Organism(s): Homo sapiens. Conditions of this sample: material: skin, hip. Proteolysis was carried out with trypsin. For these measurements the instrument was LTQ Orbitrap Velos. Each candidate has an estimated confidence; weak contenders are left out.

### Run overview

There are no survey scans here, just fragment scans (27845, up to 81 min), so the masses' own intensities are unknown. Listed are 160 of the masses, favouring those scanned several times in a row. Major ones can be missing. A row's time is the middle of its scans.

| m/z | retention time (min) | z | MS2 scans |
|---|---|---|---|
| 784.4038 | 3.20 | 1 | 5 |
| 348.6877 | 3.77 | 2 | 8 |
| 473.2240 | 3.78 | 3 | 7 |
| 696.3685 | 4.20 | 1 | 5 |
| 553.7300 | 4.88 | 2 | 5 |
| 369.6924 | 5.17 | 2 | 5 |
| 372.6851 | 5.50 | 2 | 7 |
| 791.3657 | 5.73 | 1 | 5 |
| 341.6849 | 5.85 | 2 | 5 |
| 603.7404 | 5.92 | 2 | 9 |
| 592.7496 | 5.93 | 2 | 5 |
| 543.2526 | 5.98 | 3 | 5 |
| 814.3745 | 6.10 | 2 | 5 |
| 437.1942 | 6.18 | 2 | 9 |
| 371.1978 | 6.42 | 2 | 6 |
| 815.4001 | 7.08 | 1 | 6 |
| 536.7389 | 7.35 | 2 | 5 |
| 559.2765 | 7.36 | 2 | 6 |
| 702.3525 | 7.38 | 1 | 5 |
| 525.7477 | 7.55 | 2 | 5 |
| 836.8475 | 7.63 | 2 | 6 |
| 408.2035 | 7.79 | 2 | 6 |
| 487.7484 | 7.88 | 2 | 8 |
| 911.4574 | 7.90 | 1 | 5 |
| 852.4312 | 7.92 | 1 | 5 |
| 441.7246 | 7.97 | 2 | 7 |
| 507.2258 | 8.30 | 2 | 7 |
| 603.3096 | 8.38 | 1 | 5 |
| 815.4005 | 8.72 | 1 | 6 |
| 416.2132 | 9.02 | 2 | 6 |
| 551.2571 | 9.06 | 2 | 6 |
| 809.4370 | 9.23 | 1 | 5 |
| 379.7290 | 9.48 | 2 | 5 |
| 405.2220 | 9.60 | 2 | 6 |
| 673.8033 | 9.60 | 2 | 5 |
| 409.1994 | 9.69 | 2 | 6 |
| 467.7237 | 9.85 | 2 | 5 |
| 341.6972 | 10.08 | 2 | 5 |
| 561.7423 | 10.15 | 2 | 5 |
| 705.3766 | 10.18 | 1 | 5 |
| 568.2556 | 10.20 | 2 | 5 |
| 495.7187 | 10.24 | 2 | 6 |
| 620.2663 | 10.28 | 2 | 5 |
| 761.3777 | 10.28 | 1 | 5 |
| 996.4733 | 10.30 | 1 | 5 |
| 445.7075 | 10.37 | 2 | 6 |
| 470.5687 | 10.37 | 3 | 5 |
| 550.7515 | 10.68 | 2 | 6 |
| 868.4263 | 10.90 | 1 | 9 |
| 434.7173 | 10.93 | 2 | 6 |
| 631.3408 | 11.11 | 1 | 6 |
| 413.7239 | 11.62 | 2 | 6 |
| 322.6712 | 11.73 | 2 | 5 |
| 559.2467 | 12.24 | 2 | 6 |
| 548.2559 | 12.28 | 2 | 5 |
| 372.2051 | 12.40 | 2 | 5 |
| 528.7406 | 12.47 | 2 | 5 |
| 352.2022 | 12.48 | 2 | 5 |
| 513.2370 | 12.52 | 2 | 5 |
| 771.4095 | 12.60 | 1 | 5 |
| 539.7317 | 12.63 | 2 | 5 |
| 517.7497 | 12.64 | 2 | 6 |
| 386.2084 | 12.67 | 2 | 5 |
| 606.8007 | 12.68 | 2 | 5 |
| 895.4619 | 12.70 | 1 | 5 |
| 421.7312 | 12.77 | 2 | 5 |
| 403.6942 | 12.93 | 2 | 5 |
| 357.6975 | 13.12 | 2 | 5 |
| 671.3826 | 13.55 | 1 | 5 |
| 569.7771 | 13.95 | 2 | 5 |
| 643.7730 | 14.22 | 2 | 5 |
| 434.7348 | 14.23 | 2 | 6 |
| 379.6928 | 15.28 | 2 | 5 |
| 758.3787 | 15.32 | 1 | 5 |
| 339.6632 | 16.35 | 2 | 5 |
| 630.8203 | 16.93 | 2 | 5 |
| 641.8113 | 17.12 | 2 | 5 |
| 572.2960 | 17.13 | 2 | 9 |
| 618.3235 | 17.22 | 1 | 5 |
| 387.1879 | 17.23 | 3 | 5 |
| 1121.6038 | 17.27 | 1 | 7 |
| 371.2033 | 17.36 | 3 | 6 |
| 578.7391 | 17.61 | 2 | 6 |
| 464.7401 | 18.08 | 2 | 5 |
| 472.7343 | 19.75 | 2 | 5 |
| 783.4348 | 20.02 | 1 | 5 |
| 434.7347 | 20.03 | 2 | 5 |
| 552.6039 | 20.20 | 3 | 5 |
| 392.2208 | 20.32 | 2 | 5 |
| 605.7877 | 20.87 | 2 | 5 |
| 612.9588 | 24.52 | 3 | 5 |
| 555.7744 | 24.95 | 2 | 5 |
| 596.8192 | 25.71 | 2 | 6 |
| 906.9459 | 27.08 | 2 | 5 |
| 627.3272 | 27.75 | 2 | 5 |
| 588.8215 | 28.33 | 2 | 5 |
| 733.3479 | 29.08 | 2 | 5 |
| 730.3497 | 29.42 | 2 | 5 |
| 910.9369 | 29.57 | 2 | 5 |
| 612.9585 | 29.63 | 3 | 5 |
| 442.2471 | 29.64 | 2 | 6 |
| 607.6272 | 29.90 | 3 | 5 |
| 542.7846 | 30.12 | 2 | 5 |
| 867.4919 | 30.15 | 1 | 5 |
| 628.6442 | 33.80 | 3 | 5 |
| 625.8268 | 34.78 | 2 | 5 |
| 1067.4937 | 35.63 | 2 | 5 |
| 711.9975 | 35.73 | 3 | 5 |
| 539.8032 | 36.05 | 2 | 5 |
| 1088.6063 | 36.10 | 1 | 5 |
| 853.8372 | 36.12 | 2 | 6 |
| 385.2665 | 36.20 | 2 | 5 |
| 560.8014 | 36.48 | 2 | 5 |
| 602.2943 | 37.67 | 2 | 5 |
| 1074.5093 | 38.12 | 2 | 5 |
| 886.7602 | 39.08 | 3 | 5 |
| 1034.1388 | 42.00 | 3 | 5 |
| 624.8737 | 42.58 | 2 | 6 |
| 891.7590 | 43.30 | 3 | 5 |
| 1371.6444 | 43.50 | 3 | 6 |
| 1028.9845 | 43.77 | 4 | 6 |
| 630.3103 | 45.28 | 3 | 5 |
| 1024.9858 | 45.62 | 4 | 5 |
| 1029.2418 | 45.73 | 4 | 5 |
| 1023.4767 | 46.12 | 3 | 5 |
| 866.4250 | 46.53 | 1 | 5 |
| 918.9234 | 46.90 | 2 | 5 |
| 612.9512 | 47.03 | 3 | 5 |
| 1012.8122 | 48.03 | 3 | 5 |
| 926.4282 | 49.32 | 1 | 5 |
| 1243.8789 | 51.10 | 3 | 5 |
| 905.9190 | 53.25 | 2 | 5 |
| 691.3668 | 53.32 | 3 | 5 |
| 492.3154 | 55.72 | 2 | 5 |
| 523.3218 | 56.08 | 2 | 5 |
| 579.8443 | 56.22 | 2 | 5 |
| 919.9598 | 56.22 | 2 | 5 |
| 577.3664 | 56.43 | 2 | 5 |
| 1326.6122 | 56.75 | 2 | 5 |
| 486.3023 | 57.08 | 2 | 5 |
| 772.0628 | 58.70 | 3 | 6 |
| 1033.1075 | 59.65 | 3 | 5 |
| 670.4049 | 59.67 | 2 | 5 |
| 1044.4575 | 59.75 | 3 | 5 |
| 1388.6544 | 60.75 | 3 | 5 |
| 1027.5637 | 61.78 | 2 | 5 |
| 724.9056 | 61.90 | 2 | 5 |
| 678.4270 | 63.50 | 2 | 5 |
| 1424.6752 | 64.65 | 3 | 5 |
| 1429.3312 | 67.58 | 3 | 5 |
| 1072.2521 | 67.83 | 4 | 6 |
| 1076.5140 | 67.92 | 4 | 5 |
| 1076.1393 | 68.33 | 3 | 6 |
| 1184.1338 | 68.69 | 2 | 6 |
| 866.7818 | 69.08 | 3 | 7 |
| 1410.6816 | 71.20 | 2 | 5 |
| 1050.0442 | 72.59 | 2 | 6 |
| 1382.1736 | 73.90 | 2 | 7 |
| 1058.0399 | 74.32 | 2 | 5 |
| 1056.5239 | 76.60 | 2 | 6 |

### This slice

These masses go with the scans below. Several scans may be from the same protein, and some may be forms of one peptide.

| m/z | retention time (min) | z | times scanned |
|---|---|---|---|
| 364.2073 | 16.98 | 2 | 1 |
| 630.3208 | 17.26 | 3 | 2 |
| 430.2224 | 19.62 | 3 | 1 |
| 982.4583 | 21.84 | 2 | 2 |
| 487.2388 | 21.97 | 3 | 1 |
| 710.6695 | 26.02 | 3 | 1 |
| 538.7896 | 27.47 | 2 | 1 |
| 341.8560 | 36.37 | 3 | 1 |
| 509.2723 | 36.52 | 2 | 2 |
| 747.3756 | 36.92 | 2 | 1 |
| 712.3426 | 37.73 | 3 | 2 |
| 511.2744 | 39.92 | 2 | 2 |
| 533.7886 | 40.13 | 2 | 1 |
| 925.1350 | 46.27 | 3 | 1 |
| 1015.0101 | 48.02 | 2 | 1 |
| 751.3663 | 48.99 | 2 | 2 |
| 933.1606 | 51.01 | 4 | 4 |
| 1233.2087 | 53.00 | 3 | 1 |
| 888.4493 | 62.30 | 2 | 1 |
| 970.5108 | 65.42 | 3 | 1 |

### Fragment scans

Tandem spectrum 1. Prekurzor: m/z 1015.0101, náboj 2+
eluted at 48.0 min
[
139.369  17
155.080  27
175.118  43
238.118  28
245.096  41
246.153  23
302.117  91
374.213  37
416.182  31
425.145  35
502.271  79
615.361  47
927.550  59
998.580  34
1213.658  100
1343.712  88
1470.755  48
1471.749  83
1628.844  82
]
Matched peaks:
175.118: y1
246.153: y2
374.213: y3
502.271: y4
615.361: y5
927.550: y8
998.580: y9
1213.658: y11
1470.755: y13
1628.844: y15
155.080: b2
302.117: b3
238.118: b3-64
245.096: internal PM[Oxidation]
1471.749: y13 isotope
Likeliest peptide: GPM[Oxidation]VSAQESQAQAILQQAR - confident
Protein: Collagen alpha-1(V) chain (COL5A1, P20908)

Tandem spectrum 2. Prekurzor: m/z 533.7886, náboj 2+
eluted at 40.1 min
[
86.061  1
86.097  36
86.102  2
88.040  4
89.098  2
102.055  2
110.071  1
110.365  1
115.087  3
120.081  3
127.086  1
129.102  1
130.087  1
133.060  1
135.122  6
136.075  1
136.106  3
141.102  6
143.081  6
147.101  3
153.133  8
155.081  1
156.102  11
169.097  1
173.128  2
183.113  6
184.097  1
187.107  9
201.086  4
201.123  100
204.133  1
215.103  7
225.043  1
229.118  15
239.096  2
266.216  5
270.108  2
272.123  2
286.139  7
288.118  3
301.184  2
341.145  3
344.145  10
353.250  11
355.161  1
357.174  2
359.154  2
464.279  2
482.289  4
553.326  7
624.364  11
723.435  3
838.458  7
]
Matched peaks:
153.133: y1
266.216: y2
723.435: y6
838.458: y7
229.118: b2
344.145: b3
135.122: y1-18
136.106: y1-17
201.123: a2
86.097: immonium L/I
88.040: immonium D
102.055: immonium E
Likeliest peptide: IDDLSQEIK[Label:13C(6)] - probable
Protein: Laminin subunit alpha-2 (LAMA2, P24043)

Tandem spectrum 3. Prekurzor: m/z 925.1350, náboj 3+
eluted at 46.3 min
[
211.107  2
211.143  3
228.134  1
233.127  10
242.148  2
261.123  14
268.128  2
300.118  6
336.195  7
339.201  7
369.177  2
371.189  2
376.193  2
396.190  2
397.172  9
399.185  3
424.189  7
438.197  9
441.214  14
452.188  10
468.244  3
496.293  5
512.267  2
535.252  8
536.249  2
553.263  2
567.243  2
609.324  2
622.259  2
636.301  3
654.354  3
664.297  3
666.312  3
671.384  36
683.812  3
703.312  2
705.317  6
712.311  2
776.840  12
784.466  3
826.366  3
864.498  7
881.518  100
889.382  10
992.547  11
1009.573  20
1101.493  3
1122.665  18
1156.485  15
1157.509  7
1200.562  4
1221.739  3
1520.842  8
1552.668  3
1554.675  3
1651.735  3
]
Matched peaks:
671.384: y6
336.195: y6^2+
784.466: y7
881.518: y8
1009.573: y9
1122.665: y10
1221.739: y11
1520.842: y14
452.188: b5
622.259: b7
889.382: b10
683.812: b15^2+
712.311: b16^2+
1552.668: b17
776.840: b17^2+
1651.735: b18
826.366: b18^2+
654.354: y6-17
864.498: y8-17
992.547: y9-17
496.293: y9-18^2+
703.312: b16-18^2+
211.107: internal PP[Oxidation]
211.143: internal PL
242.148: internal IQ
268.128: internal P[Oxidation]GP
300.118: internal P[Oxidation]GE
339.201: internal IQP
397.172: internal PP[Oxidation]GE
399.185: internal P[Oxidation]GEV
438.197: internal P[Oxidation]GPP[Oxidation]G
535.252: internal PP[Oxidation]GP[Oxidation]PG
609.324: internal PP[Oxidation]GEVI
Likeliest peptide: GEAGHP[Oxidation]GPP[Oxidation]GP[Oxidation]PGPP[Oxidation]GEVIQPLPIQASR - unlikely; GEAGHP[Oxidation]GP[Oxidation]PGPP[Oxidation]GPP[Oxidation]GEVIQPLPIQASR - unlikely
Same sequence; the site is what is uncertain.
Protein: Collagen alpha-1(V) chain (COL5A1, P20908), if the peptide is right

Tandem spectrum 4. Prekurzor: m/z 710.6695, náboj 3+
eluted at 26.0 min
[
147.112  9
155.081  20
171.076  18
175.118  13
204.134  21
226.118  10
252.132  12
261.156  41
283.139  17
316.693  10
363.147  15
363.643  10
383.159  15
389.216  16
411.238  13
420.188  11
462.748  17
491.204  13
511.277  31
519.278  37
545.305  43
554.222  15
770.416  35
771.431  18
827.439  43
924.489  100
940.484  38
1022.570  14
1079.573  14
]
Matched peaks:
147.112: y1
204.134: y2
261.156: y3
389.216: y4
545.305: y6
770.416: y8
827.439: y9
940.484: y10
519.278: y11^2+
226.118: b3
283.139: b4
155.081: internal PG
171.076: internal P[Oxidation]G
252.132: internal PGP
Likeliest peptide: GAPGPDGNNGAQGPP[Oxidation]GPQGVQGGK - unlikely; GAPGP[Oxidation]DGNNGAQGPPGPQGVQGGK - unlikely; GAP[Oxidation]GPDGNNGAQGPPGPQGVQGGK - unlikely; GAPGPDGNNGAQGP[Oxidation]PGPQGVQGGK - unlikely
Same sequence; the site is what is uncertain.
Protein: Collagen alpha-2(I) chain (COL1A2, P08123), if the peptide is right

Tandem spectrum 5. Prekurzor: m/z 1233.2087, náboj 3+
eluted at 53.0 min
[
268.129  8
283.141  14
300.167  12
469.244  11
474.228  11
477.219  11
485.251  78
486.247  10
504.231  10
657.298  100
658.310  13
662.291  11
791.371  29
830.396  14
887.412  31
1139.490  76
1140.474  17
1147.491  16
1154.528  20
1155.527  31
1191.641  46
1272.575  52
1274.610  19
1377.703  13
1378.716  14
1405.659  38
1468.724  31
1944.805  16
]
Matched peaks:
485.251: y3
657.298: y5
1139.490: y9
1944.805: y18
1272.575: y25^2+
283.141: b3
477.219: b5
662.291: b7
830.396: b9
887.412: b10
1154.528: b13
1405.659: b16
791.371: b18-18^2+
268.129: internal GPP[Oxidation]
Likeliest peptide: GPQGHQGPAGPP[Oxidation]GPPGPPGPP[Oxidation]GVSGGGYDFGYDGDFYR - unlikely; GPQGHQGPAGPP[Oxidation]GPPGPP[Oxidation]GPPGVSGGGYDFGYDGDFYR - unlikely
Same sequence; the site is what is uncertain.
Protein: Collagen alpha-2(I) chain (COL1A2, P08123), if the peptide is right

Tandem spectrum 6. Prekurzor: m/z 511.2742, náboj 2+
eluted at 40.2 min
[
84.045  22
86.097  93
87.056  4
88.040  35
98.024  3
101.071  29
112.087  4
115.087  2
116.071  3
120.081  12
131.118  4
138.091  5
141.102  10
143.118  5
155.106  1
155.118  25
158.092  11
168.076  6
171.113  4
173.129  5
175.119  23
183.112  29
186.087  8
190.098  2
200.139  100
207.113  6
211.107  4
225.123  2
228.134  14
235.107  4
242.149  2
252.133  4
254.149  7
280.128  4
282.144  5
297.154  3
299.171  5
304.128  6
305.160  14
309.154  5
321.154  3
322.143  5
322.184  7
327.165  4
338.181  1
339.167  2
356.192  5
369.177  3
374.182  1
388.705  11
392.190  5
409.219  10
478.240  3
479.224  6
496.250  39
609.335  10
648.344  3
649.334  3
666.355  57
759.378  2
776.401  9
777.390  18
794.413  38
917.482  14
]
Matched peaks:
175.119: y1
322.184: y2
409.219: y3
496.250: y4
609.335: y5
666.355: y6
794.413: y7
228.134: b2
356.192: b3
158.092: y1-17
305.160: y2-17
392.190: y3-17
478.240: y4-18
479.224: y4-17
648.344: y6-18
649.334: y6-17
776.401: y7-18
777.390: y7-17
388.705: y7-18^2+
211.107: b2-17
338.181: b3-18
339.167: b3-17
87.056: a1
200.139: a2
143.118: internal GI-28
171.113: internal GI
186.087: internal QG
207.113: internal SF-28
235.107: internal SF
242.149: internal LQ
299.171: internal LQG
84.045: immonium Q-17
86.097: immonium L/I
101.071: immonium Q
112.087: immonium R-17
120.081: immonium F
Likeliest peptide: NLQGISSFR - confident
Protein: Collagen alpha-2(VI) chain (COL6A2, P12110)

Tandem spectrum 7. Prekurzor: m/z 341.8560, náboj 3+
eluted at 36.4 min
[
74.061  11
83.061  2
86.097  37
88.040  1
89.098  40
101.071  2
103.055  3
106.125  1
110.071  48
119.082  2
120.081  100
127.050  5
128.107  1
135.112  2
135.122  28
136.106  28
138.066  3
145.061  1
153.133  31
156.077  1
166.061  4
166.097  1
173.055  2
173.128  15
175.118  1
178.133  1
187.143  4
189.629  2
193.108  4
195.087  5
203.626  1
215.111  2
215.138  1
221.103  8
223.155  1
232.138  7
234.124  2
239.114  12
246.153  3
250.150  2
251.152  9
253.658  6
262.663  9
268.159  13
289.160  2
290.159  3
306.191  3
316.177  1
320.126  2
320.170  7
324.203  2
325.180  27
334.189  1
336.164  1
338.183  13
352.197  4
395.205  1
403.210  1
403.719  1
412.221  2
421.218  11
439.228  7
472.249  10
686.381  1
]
Matched peaks:
153.133: y1
268.159: y2
325.180: y3
472.249: y4
686.381: y6
412.221: y7^2+
338.183: b3
439.228: b4
135.122: y1-18
136.106: y1-17
250.150: y2-18
320.170: b3-18
421.218: b4-18
173.128: a2
145.061: internal GD-28
173.055: internal GD
187.143: internal TL-28
215.138: internal TL
221.103: internal HT-18
223.155: internal LH-28
239.114: internal HT
251.152: internal LH
320.126: internal FGD
334.189: internal LHT-18
352.197: internal LHT
74.061: immonium T
86.097: immonium L/I
88.040: immonium D
110.071: immonium H
120.081: immonium F
Likeliest peptide: SLHTLFGDK[Label:13C(6)] - confident
Protein: Albumin (ALB, P02768)

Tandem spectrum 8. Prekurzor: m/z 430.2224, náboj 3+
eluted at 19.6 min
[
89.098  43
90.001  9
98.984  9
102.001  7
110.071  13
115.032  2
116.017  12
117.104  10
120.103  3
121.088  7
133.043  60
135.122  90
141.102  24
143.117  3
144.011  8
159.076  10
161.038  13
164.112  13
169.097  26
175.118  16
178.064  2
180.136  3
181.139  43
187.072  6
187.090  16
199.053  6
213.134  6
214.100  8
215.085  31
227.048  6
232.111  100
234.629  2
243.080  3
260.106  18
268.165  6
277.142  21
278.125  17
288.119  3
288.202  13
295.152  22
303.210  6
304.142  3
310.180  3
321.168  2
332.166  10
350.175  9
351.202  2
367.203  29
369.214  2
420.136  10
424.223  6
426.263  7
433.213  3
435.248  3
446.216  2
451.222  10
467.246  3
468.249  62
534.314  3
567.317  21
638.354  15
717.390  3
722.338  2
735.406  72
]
Matched peaks:
181.139: y1
310.180: y2
367.203: y3
468.249: y4
234.629: y4^2+
567.317: y5
638.354: y6
735.406: y7
260.106: b2
420.136: b3
722.338: b6
164.112: y1-17
350.175: y3-17
451.222: y4-17
717.390: y7-18
426.263: y8-18^2+
133.043: a1
232.111: a2
424.223: precursor-18^3+
141.102: internal PA-28
159.076: internal TG
169.097: internal PA
187.072: internal GE
268.165: internal PAV
288.119: internal TGE
295.152: internal C[Carbamidomethyl]K[Label:13C(6)]
303.210: internal K[Label:13C(6)]PA
369.214: internal PAVT
Likeliest peptide: C[Carbamidomethyl]VC[Carbamidomethyl]K[Label:13C(6)]PAVTGER[Label:13C(6)] - confident
Protein: Laminin subunit gamma-2 (LAMC2, Q13753)

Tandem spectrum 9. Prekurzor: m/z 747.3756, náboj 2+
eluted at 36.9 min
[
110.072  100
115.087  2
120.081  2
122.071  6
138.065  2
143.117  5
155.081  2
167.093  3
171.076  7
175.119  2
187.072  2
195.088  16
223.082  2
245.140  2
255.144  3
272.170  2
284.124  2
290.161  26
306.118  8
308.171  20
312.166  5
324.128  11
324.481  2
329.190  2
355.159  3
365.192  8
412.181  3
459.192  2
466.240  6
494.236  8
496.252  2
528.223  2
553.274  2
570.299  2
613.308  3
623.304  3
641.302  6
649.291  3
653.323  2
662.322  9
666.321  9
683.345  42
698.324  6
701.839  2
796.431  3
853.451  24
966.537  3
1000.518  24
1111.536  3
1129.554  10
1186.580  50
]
Matched peaks:
175.119: y1
272.170: y2
329.190: y3
570.299: y6
683.345: y7
796.431: y8
853.451: y9
1000.518: y10
1129.554: y11
1186.580: y12
662.322: y13^2+
308.171: b3
365.192: b4
494.236: b5
641.302: b6
698.324: b7
255.144: y2-17
312.166: y3-17
496.252: y5-17
553.274: y6-17
666.321: y7-17
653.323: y13-18^2+
290.161: b3-18
143.117: a2
466.240: a5
613.308: a6
155.081: internal GP
167.093: internal HG-28
171.076: internal P[Oxidation]G
187.072: internal GE
195.088: internal HG
284.124: internal P[Oxidation]GP[Oxidation]
306.118: internal HGE-18
324.128: internal HGE
355.159: internal P[Oxidation]GP[Oxidation]A
412.181: internal P[Oxidation]GP[Oxidation]AG
110.072: immonium H
120.081: immonium F
Likeliest peptide: GLHGEFGLP[Oxidation]GP[Oxidation]AGPR - likely
Protein: Collagen alpha-2(I) chain (COL1A2, P08123), if the peptide is right

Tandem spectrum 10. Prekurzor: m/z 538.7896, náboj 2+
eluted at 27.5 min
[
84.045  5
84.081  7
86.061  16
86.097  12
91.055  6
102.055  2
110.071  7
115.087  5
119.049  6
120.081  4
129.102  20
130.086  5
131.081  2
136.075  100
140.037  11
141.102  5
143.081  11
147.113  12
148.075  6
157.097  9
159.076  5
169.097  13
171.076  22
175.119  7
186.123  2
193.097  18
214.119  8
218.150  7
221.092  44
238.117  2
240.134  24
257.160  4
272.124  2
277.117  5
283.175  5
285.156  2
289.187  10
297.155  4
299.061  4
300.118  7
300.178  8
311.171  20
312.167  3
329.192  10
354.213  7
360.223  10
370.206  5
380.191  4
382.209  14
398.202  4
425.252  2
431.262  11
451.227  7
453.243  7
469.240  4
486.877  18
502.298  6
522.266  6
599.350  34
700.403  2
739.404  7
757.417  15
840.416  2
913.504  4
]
Matched peaks:
147.113: y1
218.150: y2
289.187: y3
360.223: y4
431.262: y5
502.298: y6
599.350: y7
300.178: y7^2+
700.403: y8
757.417: y9
913.504: y11
221.092: b2
129.102: y1-18
130.086: y1-17
739.404: y9-18
370.206: y9-18^2+
193.097: a2
115.087: internal AA-28
131.081: internal GT-28
141.102: internal PA-28
143.081: internal AA
157.097: internal GV
159.076: internal GT
169.097: internal PA
214.119: internal GVG
240.134: internal PAA
285.156: internal AAAA
311.171: internal PAAA
382.209: internal PAAAA
453.243: internal PAAAAA
84.081: immonium K-17
136.075: immonium Y
Likeliest peptide: YGVGTPAAAAAK - confident
Protein: a variant or close relative of Elastin (ELN, P15502)

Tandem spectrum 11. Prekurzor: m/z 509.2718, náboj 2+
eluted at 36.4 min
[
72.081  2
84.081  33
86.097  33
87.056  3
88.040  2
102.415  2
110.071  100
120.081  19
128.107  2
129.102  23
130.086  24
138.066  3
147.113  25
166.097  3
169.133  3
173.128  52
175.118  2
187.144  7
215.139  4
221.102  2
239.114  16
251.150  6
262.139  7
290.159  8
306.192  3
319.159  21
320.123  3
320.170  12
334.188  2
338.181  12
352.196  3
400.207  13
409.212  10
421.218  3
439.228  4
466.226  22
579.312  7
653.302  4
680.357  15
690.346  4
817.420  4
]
Relative to scan 7, the neutral mass is about 6.02 Da lighter. Recurring here: that scan's b3 and b4. Shifted by that mass: that scan's y1 to 147.113, y2 to 262.139, y3 to 319.159, y4 to 466.226, y6 to 680.357.
Matched peaks:
147.113: y1
262.139: y2
319.159: y3
466.226: y4
579.312: y5
290.159: y5^2+
680.357: y6
817.420: y7
409.212: y7^2+
338.181: b3
439.228: b4
129.102: y1-18
130.086: y1-17
400.207: y7-18^2+
320.170: b3-18
421.218: b4-18
173.128: a2
187.144: internal TL-28
215.139: internal TL
221.102: internal HT-18
239.114: internal HT
251.150: internal LH
320.123: internal FGD
334.188: internal LHT-18
352.196: internal LHT
84.081: immonium K-17
86.097: immonium L/I
88.040: immonium D
110.071: immonium H
120.081: immonium F
Likeliest peptide: SLHTLFGDK - confident
Protein: Albumin (ALB, P02768)

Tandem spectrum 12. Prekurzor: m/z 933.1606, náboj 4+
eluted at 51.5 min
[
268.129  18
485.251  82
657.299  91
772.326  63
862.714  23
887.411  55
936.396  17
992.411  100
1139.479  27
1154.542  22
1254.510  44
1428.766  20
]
Matched peaks:
485.251: y3
657.299: y5
772.326: y6
992.411: y8
1139.479: y9
1254.510: y10
887.411: b10
1154.542: b13
268.129: internal GPP[Oxidation]
Likeliest peptide: GPQGHQGPAGPP[Oxidation]GP[Oxidation]P[Oxidation]GP[Oxidation]PGPPGVSGGGYDFGYDGDFYR - unlikely; GPQGHQGPAGP[Oxidation]PGPP[Oxidation]GP[Oxidation]P[Oxidation]GPPGVSGGGYDFGYDGDFYR - unlikely; GPQGHQGPAGP[Oxidation]PGP[Oxidation]P[Oxidation]GPP[Oxidation]GPPGVSGGGYDFGYDGDFYR - unlikely; GPQGHQGPAGP[Oxidation]PGPP[Oxidation]GP[Oxidation]PGPP[Oxidation]GVSGGGYDFGYDGDFYR - unlikely
Same sequence; the site is what is uncertain.
Protein: Collagen alpha-2(I) chain (COL1A2, P08123), if the peptide is right

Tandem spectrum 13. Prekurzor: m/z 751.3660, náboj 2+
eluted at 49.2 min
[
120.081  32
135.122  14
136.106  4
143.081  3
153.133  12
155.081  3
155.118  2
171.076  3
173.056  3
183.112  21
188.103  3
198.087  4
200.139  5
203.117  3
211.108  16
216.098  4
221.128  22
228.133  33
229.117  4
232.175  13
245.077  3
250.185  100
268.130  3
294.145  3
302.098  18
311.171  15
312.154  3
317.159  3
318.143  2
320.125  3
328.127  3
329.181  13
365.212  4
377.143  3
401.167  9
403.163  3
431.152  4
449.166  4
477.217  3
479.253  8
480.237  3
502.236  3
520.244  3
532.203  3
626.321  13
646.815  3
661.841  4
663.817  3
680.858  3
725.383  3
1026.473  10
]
Matched peaks:
153.133: y1
250.185: y2
365.212: y3
479.253: y4
626.321: y5
725.383: y6
1026.473: y9
228.133: b2
329.181: b3
135.122: y1-18
136.106: y1-17
232.175: y2-18
211.108: b2-17
311.171: b3-18
312.154: b3-17
200.139: a2
173.056: internal GD
188.103: internal NT-28
198.087: internal NT-18
216.098: internal NT
229.117: internal EV
245.077: internal DE
302.098: internal GDE
320.125: internal FGD
377.143: internal FND
401.167: internal GDEV
449.166: internal FGDE
120.081: immonium F
Likeliest peptide: LNTFGDEVFNDPK[Label:13C(6)] - confident
Protein: Laminin subunit gamma-1 (LAMC1, P11047)

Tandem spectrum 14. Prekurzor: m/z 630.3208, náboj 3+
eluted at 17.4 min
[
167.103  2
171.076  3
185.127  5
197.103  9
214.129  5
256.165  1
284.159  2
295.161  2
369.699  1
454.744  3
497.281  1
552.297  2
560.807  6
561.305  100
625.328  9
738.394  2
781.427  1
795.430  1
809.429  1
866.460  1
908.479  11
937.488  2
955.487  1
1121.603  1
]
Matched peaks:
1121.603: y9
561.305: y9^2+
552.297: y9-18^2+
185.127: internal AI
Likeliest peptide: ADIYSFAITLWQMTTK - unlikely
Protein: Proto-oncogene serine/threonine-protein kinase mos (MOS, P00540), if the peptide is right

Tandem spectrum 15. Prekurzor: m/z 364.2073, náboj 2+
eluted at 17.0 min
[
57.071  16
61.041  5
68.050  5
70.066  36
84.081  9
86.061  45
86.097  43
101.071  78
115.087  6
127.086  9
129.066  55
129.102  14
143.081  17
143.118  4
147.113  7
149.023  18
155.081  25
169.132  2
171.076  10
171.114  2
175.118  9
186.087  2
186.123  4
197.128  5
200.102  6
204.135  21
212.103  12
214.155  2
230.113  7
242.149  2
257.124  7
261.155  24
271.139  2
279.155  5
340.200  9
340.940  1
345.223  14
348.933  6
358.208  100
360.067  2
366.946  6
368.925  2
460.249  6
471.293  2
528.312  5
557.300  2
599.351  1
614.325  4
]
Matched peaks:
147.113: y1
204.135: y2
261.155: y3
358.208: y4
471.293: y5
528.312: y6
599.351: y7
129.066: b2
200.102: b3
257.124: b4
129.102: y1-18
186.123: y2-18
340.200: y4-18
101.071: a2
115.087: internal AA-28
127.086: internal PG-28
143.081: internal AA
143.118: internal GI-28
155.081: internal PG
171.114: internal GI
212.103: internal PGG
242.149: internal AGI
70.066: immonium P
84.081: immonium K-17
86.097: immonium L/I
Likeliest peptide: GAAGIPGGK - confident
Protein: Collagen alpha-2(I) chain (COL1A2, P08123)

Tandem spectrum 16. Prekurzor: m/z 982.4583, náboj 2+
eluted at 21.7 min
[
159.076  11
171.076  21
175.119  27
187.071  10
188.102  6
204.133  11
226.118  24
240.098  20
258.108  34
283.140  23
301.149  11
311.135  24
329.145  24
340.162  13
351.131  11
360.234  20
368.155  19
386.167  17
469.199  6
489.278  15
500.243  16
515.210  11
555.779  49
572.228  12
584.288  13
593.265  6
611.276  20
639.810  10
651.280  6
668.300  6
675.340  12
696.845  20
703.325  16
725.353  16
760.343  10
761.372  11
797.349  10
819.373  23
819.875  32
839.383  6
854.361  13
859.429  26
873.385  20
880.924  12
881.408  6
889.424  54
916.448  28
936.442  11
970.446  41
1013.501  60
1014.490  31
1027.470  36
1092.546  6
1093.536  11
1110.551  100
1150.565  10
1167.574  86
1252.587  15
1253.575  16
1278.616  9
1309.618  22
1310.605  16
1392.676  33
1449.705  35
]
Matched peaks:
175.119: y1
360.234: y3
489.278: y4
675.340: y6
859.429: y8
916.448: y9
1013.501: y10
1110.551: y11
555.779: y11^2+
1167.574: y12
584.288: y12^2+
1392.676: y14
696.845: y14^2+
1449.705: y15
725.353: y15^2+
889.424: y19^2+
187.071: b2
515.210: b6
572.228: b7
797.349: b9
854.361: b10
1092.546: y11-18
1278.616: y13-17
639.810: y13-17^2+
159.076: a2
171.076: internal P[Oxidation]G
226.118: internal PQ
240.098: internal P[Oxidation]GS-18
258.108: internal P[Oxidation]GS
283.140: internal GPQ
329.145: internal P[Oxidation]GSA
340.162: internal GPQG
386.167: internal P[Oxidation]GSAG
Likeliest peptide: GEP[Oxidation]GSAGPQGPPGPSGEEGKR - likely
Protein: Collagen alpha-2(I) chain (COL1A2, P08123), if the peptide is right

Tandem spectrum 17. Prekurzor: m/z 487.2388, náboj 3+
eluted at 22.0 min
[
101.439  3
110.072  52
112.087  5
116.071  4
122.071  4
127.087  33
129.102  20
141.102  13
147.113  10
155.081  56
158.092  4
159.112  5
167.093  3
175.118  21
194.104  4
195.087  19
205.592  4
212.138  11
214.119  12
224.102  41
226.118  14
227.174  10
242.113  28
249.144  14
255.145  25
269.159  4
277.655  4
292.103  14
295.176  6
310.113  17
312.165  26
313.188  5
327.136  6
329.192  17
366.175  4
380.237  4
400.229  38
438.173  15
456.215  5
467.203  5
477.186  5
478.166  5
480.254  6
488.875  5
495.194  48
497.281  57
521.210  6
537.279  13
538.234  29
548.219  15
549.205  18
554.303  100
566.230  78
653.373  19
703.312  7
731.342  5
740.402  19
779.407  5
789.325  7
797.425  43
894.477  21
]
Matched peaks:
175.118: y1
329.192: y3
400.229: y4
497.281: y5
249.144: y5^2+
554.303: y6
277.655: y6^2+
653.373: y7
740.402: y8
797.425: y9
894.477: y10
195.087: b2
310.113: b3
438.173: b4
495.194: b5
566.230: b6
158.092: y1-17
255.145: y2-17
312.165: y3-17
480.254: y5-17
537.279: y6-17
779.407: y9-18
292.103: b3-18
477.186: b5-18
478.166: b5-17
548.219: b6-18
549.205: b6-17
789.325: b9-18
167.093: a2
538.234: a6
127.087: internal PG-28
155.081: internal PG
224.102: internal PGS-18
226.118: internal GAP
242.113: internal PGS
110.072: immonium H
112.087: immonium R-17
Likeliest peptide: HGDQGAPGSVGPAGPR - confident
Protein: Collagen alpha-2(I) chain (COL1A2, P08123)

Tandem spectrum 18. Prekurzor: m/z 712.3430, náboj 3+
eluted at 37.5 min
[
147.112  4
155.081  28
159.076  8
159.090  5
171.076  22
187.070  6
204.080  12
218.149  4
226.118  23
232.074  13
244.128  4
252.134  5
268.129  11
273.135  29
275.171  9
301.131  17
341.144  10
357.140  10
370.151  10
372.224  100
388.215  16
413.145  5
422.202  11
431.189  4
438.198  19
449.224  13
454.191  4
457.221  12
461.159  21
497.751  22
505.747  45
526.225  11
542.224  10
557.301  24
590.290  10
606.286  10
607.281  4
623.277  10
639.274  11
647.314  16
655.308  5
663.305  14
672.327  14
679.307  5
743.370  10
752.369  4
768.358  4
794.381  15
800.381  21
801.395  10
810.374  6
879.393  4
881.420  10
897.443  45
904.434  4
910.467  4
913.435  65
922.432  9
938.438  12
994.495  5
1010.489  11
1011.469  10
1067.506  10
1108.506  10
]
Matched peaks:
147.112: y1
275.171: y2
663.305: y10^2+
457.221: b4
897.443: b9
449.224: b9^2+
994.495: b10
497.751: b10^2+
655.308: b12^2+
810.374: b14^2+
938.438: y7-17
922.432: b16-17^2+
Likeliest peptide: NREGAPGKSPE[Carbamidomethyl]EM[Oxidation]YIQQK - unlikely; NREGAPGKSPEE[Carbamidomethyl]M[Oxidation]YIQQK - unlikely; NREGAP[Oxidation]GKSPEE[Carbamidomethyl]MYIQQK - unlikely
Same sequence; the site is what is uncertain.
Protein: Beta-catenin-interacting protein 1 (CTNNBIP1, Q9NSA3), if the peptide is right

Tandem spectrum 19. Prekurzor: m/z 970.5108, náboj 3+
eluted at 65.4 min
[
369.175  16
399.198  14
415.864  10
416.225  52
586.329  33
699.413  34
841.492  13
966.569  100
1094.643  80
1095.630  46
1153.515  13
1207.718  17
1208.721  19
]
Matched peaks:
416.225: y4
586.329: y6
699.413: y7
966.569: y10
1094.643: y12
1207.718: y13
1153.515: b14
399.198: y4-17
369.175: internal PP[Oxidation]GT
1208.721: y13 isotope
Likeliest peptide: GPSGEAGTAGPP[Oxidation]GTPGPQGLLGAPGILGLPGSR - unlikely
Protein: Collagen alpha-2(I) chain (COL1A2, P08123), if the peptide is right

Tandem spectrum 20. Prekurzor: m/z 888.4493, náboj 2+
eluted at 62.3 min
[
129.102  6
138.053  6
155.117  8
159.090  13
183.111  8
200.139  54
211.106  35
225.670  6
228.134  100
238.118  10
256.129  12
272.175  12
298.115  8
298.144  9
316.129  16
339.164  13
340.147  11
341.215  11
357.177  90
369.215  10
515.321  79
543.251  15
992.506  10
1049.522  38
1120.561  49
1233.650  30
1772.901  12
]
Matched peaks:
515.321: y5
992.506: y9
1049.522: y10
1120.561: y11
1233.650: y12
228.134: b2
357.177: b3
543.251: b4
129.102: y1-18
211.106: b2-17
339.164: b3-18
340.147: b3-17
200.139: a2
238.118: internal PSA-18
256.129: internal PSA
316.129: internal EW
369.215: internal PSAL
159.090: immonium W
Likeliest peptide: NLEWIAGGTW[Dioxidation]TPSALK - unlikely
Protein: Collagen alpha-2(VI) chain (COL6A2, P12110), if the peptide is right

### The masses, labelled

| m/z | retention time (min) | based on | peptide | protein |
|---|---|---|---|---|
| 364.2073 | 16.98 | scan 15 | GAAGIPGGK | COL1A2 |
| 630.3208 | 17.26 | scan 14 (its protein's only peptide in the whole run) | ADIYSFAITLWQMTTK (only a guess) | MOS, if the peptide is right (rests on one peptide) |
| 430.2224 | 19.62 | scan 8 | C[Carbamidomethyl]VC[Carbamidomethyl]K[Label:13C(6)]PAVTGER[Label:13C(6)] | LAMC2 |
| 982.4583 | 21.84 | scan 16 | GEP[Oxidation]GSAGPQGPPGPSGEEGKR (uncertain) | COL1A2, if the peptide is right |
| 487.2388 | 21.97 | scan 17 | HGDQGAPGSVGPAGPR | COL1A2 |
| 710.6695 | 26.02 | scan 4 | GAPGPDGNNGAQGPP[Oxidation]GPQGVQGGK (only a guess) | COL1A2, if the peptide is right |
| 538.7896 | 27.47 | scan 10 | YGVGTPAAAAAK | a variant or close relative of ELN |
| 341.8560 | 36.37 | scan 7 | SLHTLFGDK[Label:13C(6)] | ALB |
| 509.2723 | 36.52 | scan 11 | SLHTLFGDK | ALB |
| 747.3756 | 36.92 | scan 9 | GLHGEFGLP[Oxidation]GP[Oxidation]AGPR (uncertain) | COL1A2, if the peptide is right |
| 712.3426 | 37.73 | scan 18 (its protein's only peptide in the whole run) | NREGAPGKSPE[Carbamidomethyl]EM[Oxidation]YIQQK (only a guess) | CTNNBIP1, if the peptide is right (rests on one peptide) |
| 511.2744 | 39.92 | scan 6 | NLQGISSFR | COL6A2 |
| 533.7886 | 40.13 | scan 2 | IDDLSQEIK[Label:13C(6)] | LAMA2 |
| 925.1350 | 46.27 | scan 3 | GEAGHP[Oxidation]GPP[Oxidation]GP[Oxidation]PGPP[Oxidation]GEVIQPLPIQASR (only a guess) | COL5A1, if the peptide is right |
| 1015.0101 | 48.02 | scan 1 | GPM[Oxidation]VSAQESQAQAILQQAR | COL5A1 |
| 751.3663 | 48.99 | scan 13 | LNTFGDEVFNDPK[Label:13C(6)] | LAMC1 |
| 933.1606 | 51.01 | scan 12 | GPQGHQGPAGPP[Oxidation]GP[Oxidation]P[Oxidation]GP[Oxidation]PGPPGVSGGGYDFGYDGDFYR (only a guess) | COL1A2, if the peptide is right |
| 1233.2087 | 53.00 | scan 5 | GPQGHQGPAGPP[Oxidation]GPPGPPGPP[Oxidation]GVSGGGYDFGYDGDFYR (only a guess) | COL1A2, if the peptide is right |
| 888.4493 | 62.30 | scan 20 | NLEWIAGGTW[Dioxidation]TPSALK (only a guess) | COL6A2, if the peptide is right |
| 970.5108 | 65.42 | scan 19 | GPSGEAGTAGPP[Oxidation]GTPGPQGLLGAPGILGLPGSR (only a guess) | COL1A2, if the peptide is right |

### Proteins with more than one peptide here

- Scans 15 and 17: 2 peptides of Collagen alpha-2(I) chain (COL1A2, P08123). These scans cover residues 646-654 and 1038-1053 of its 1366 residues. Scans 4, 5, 9, 12, 16 and 19 may belong here too.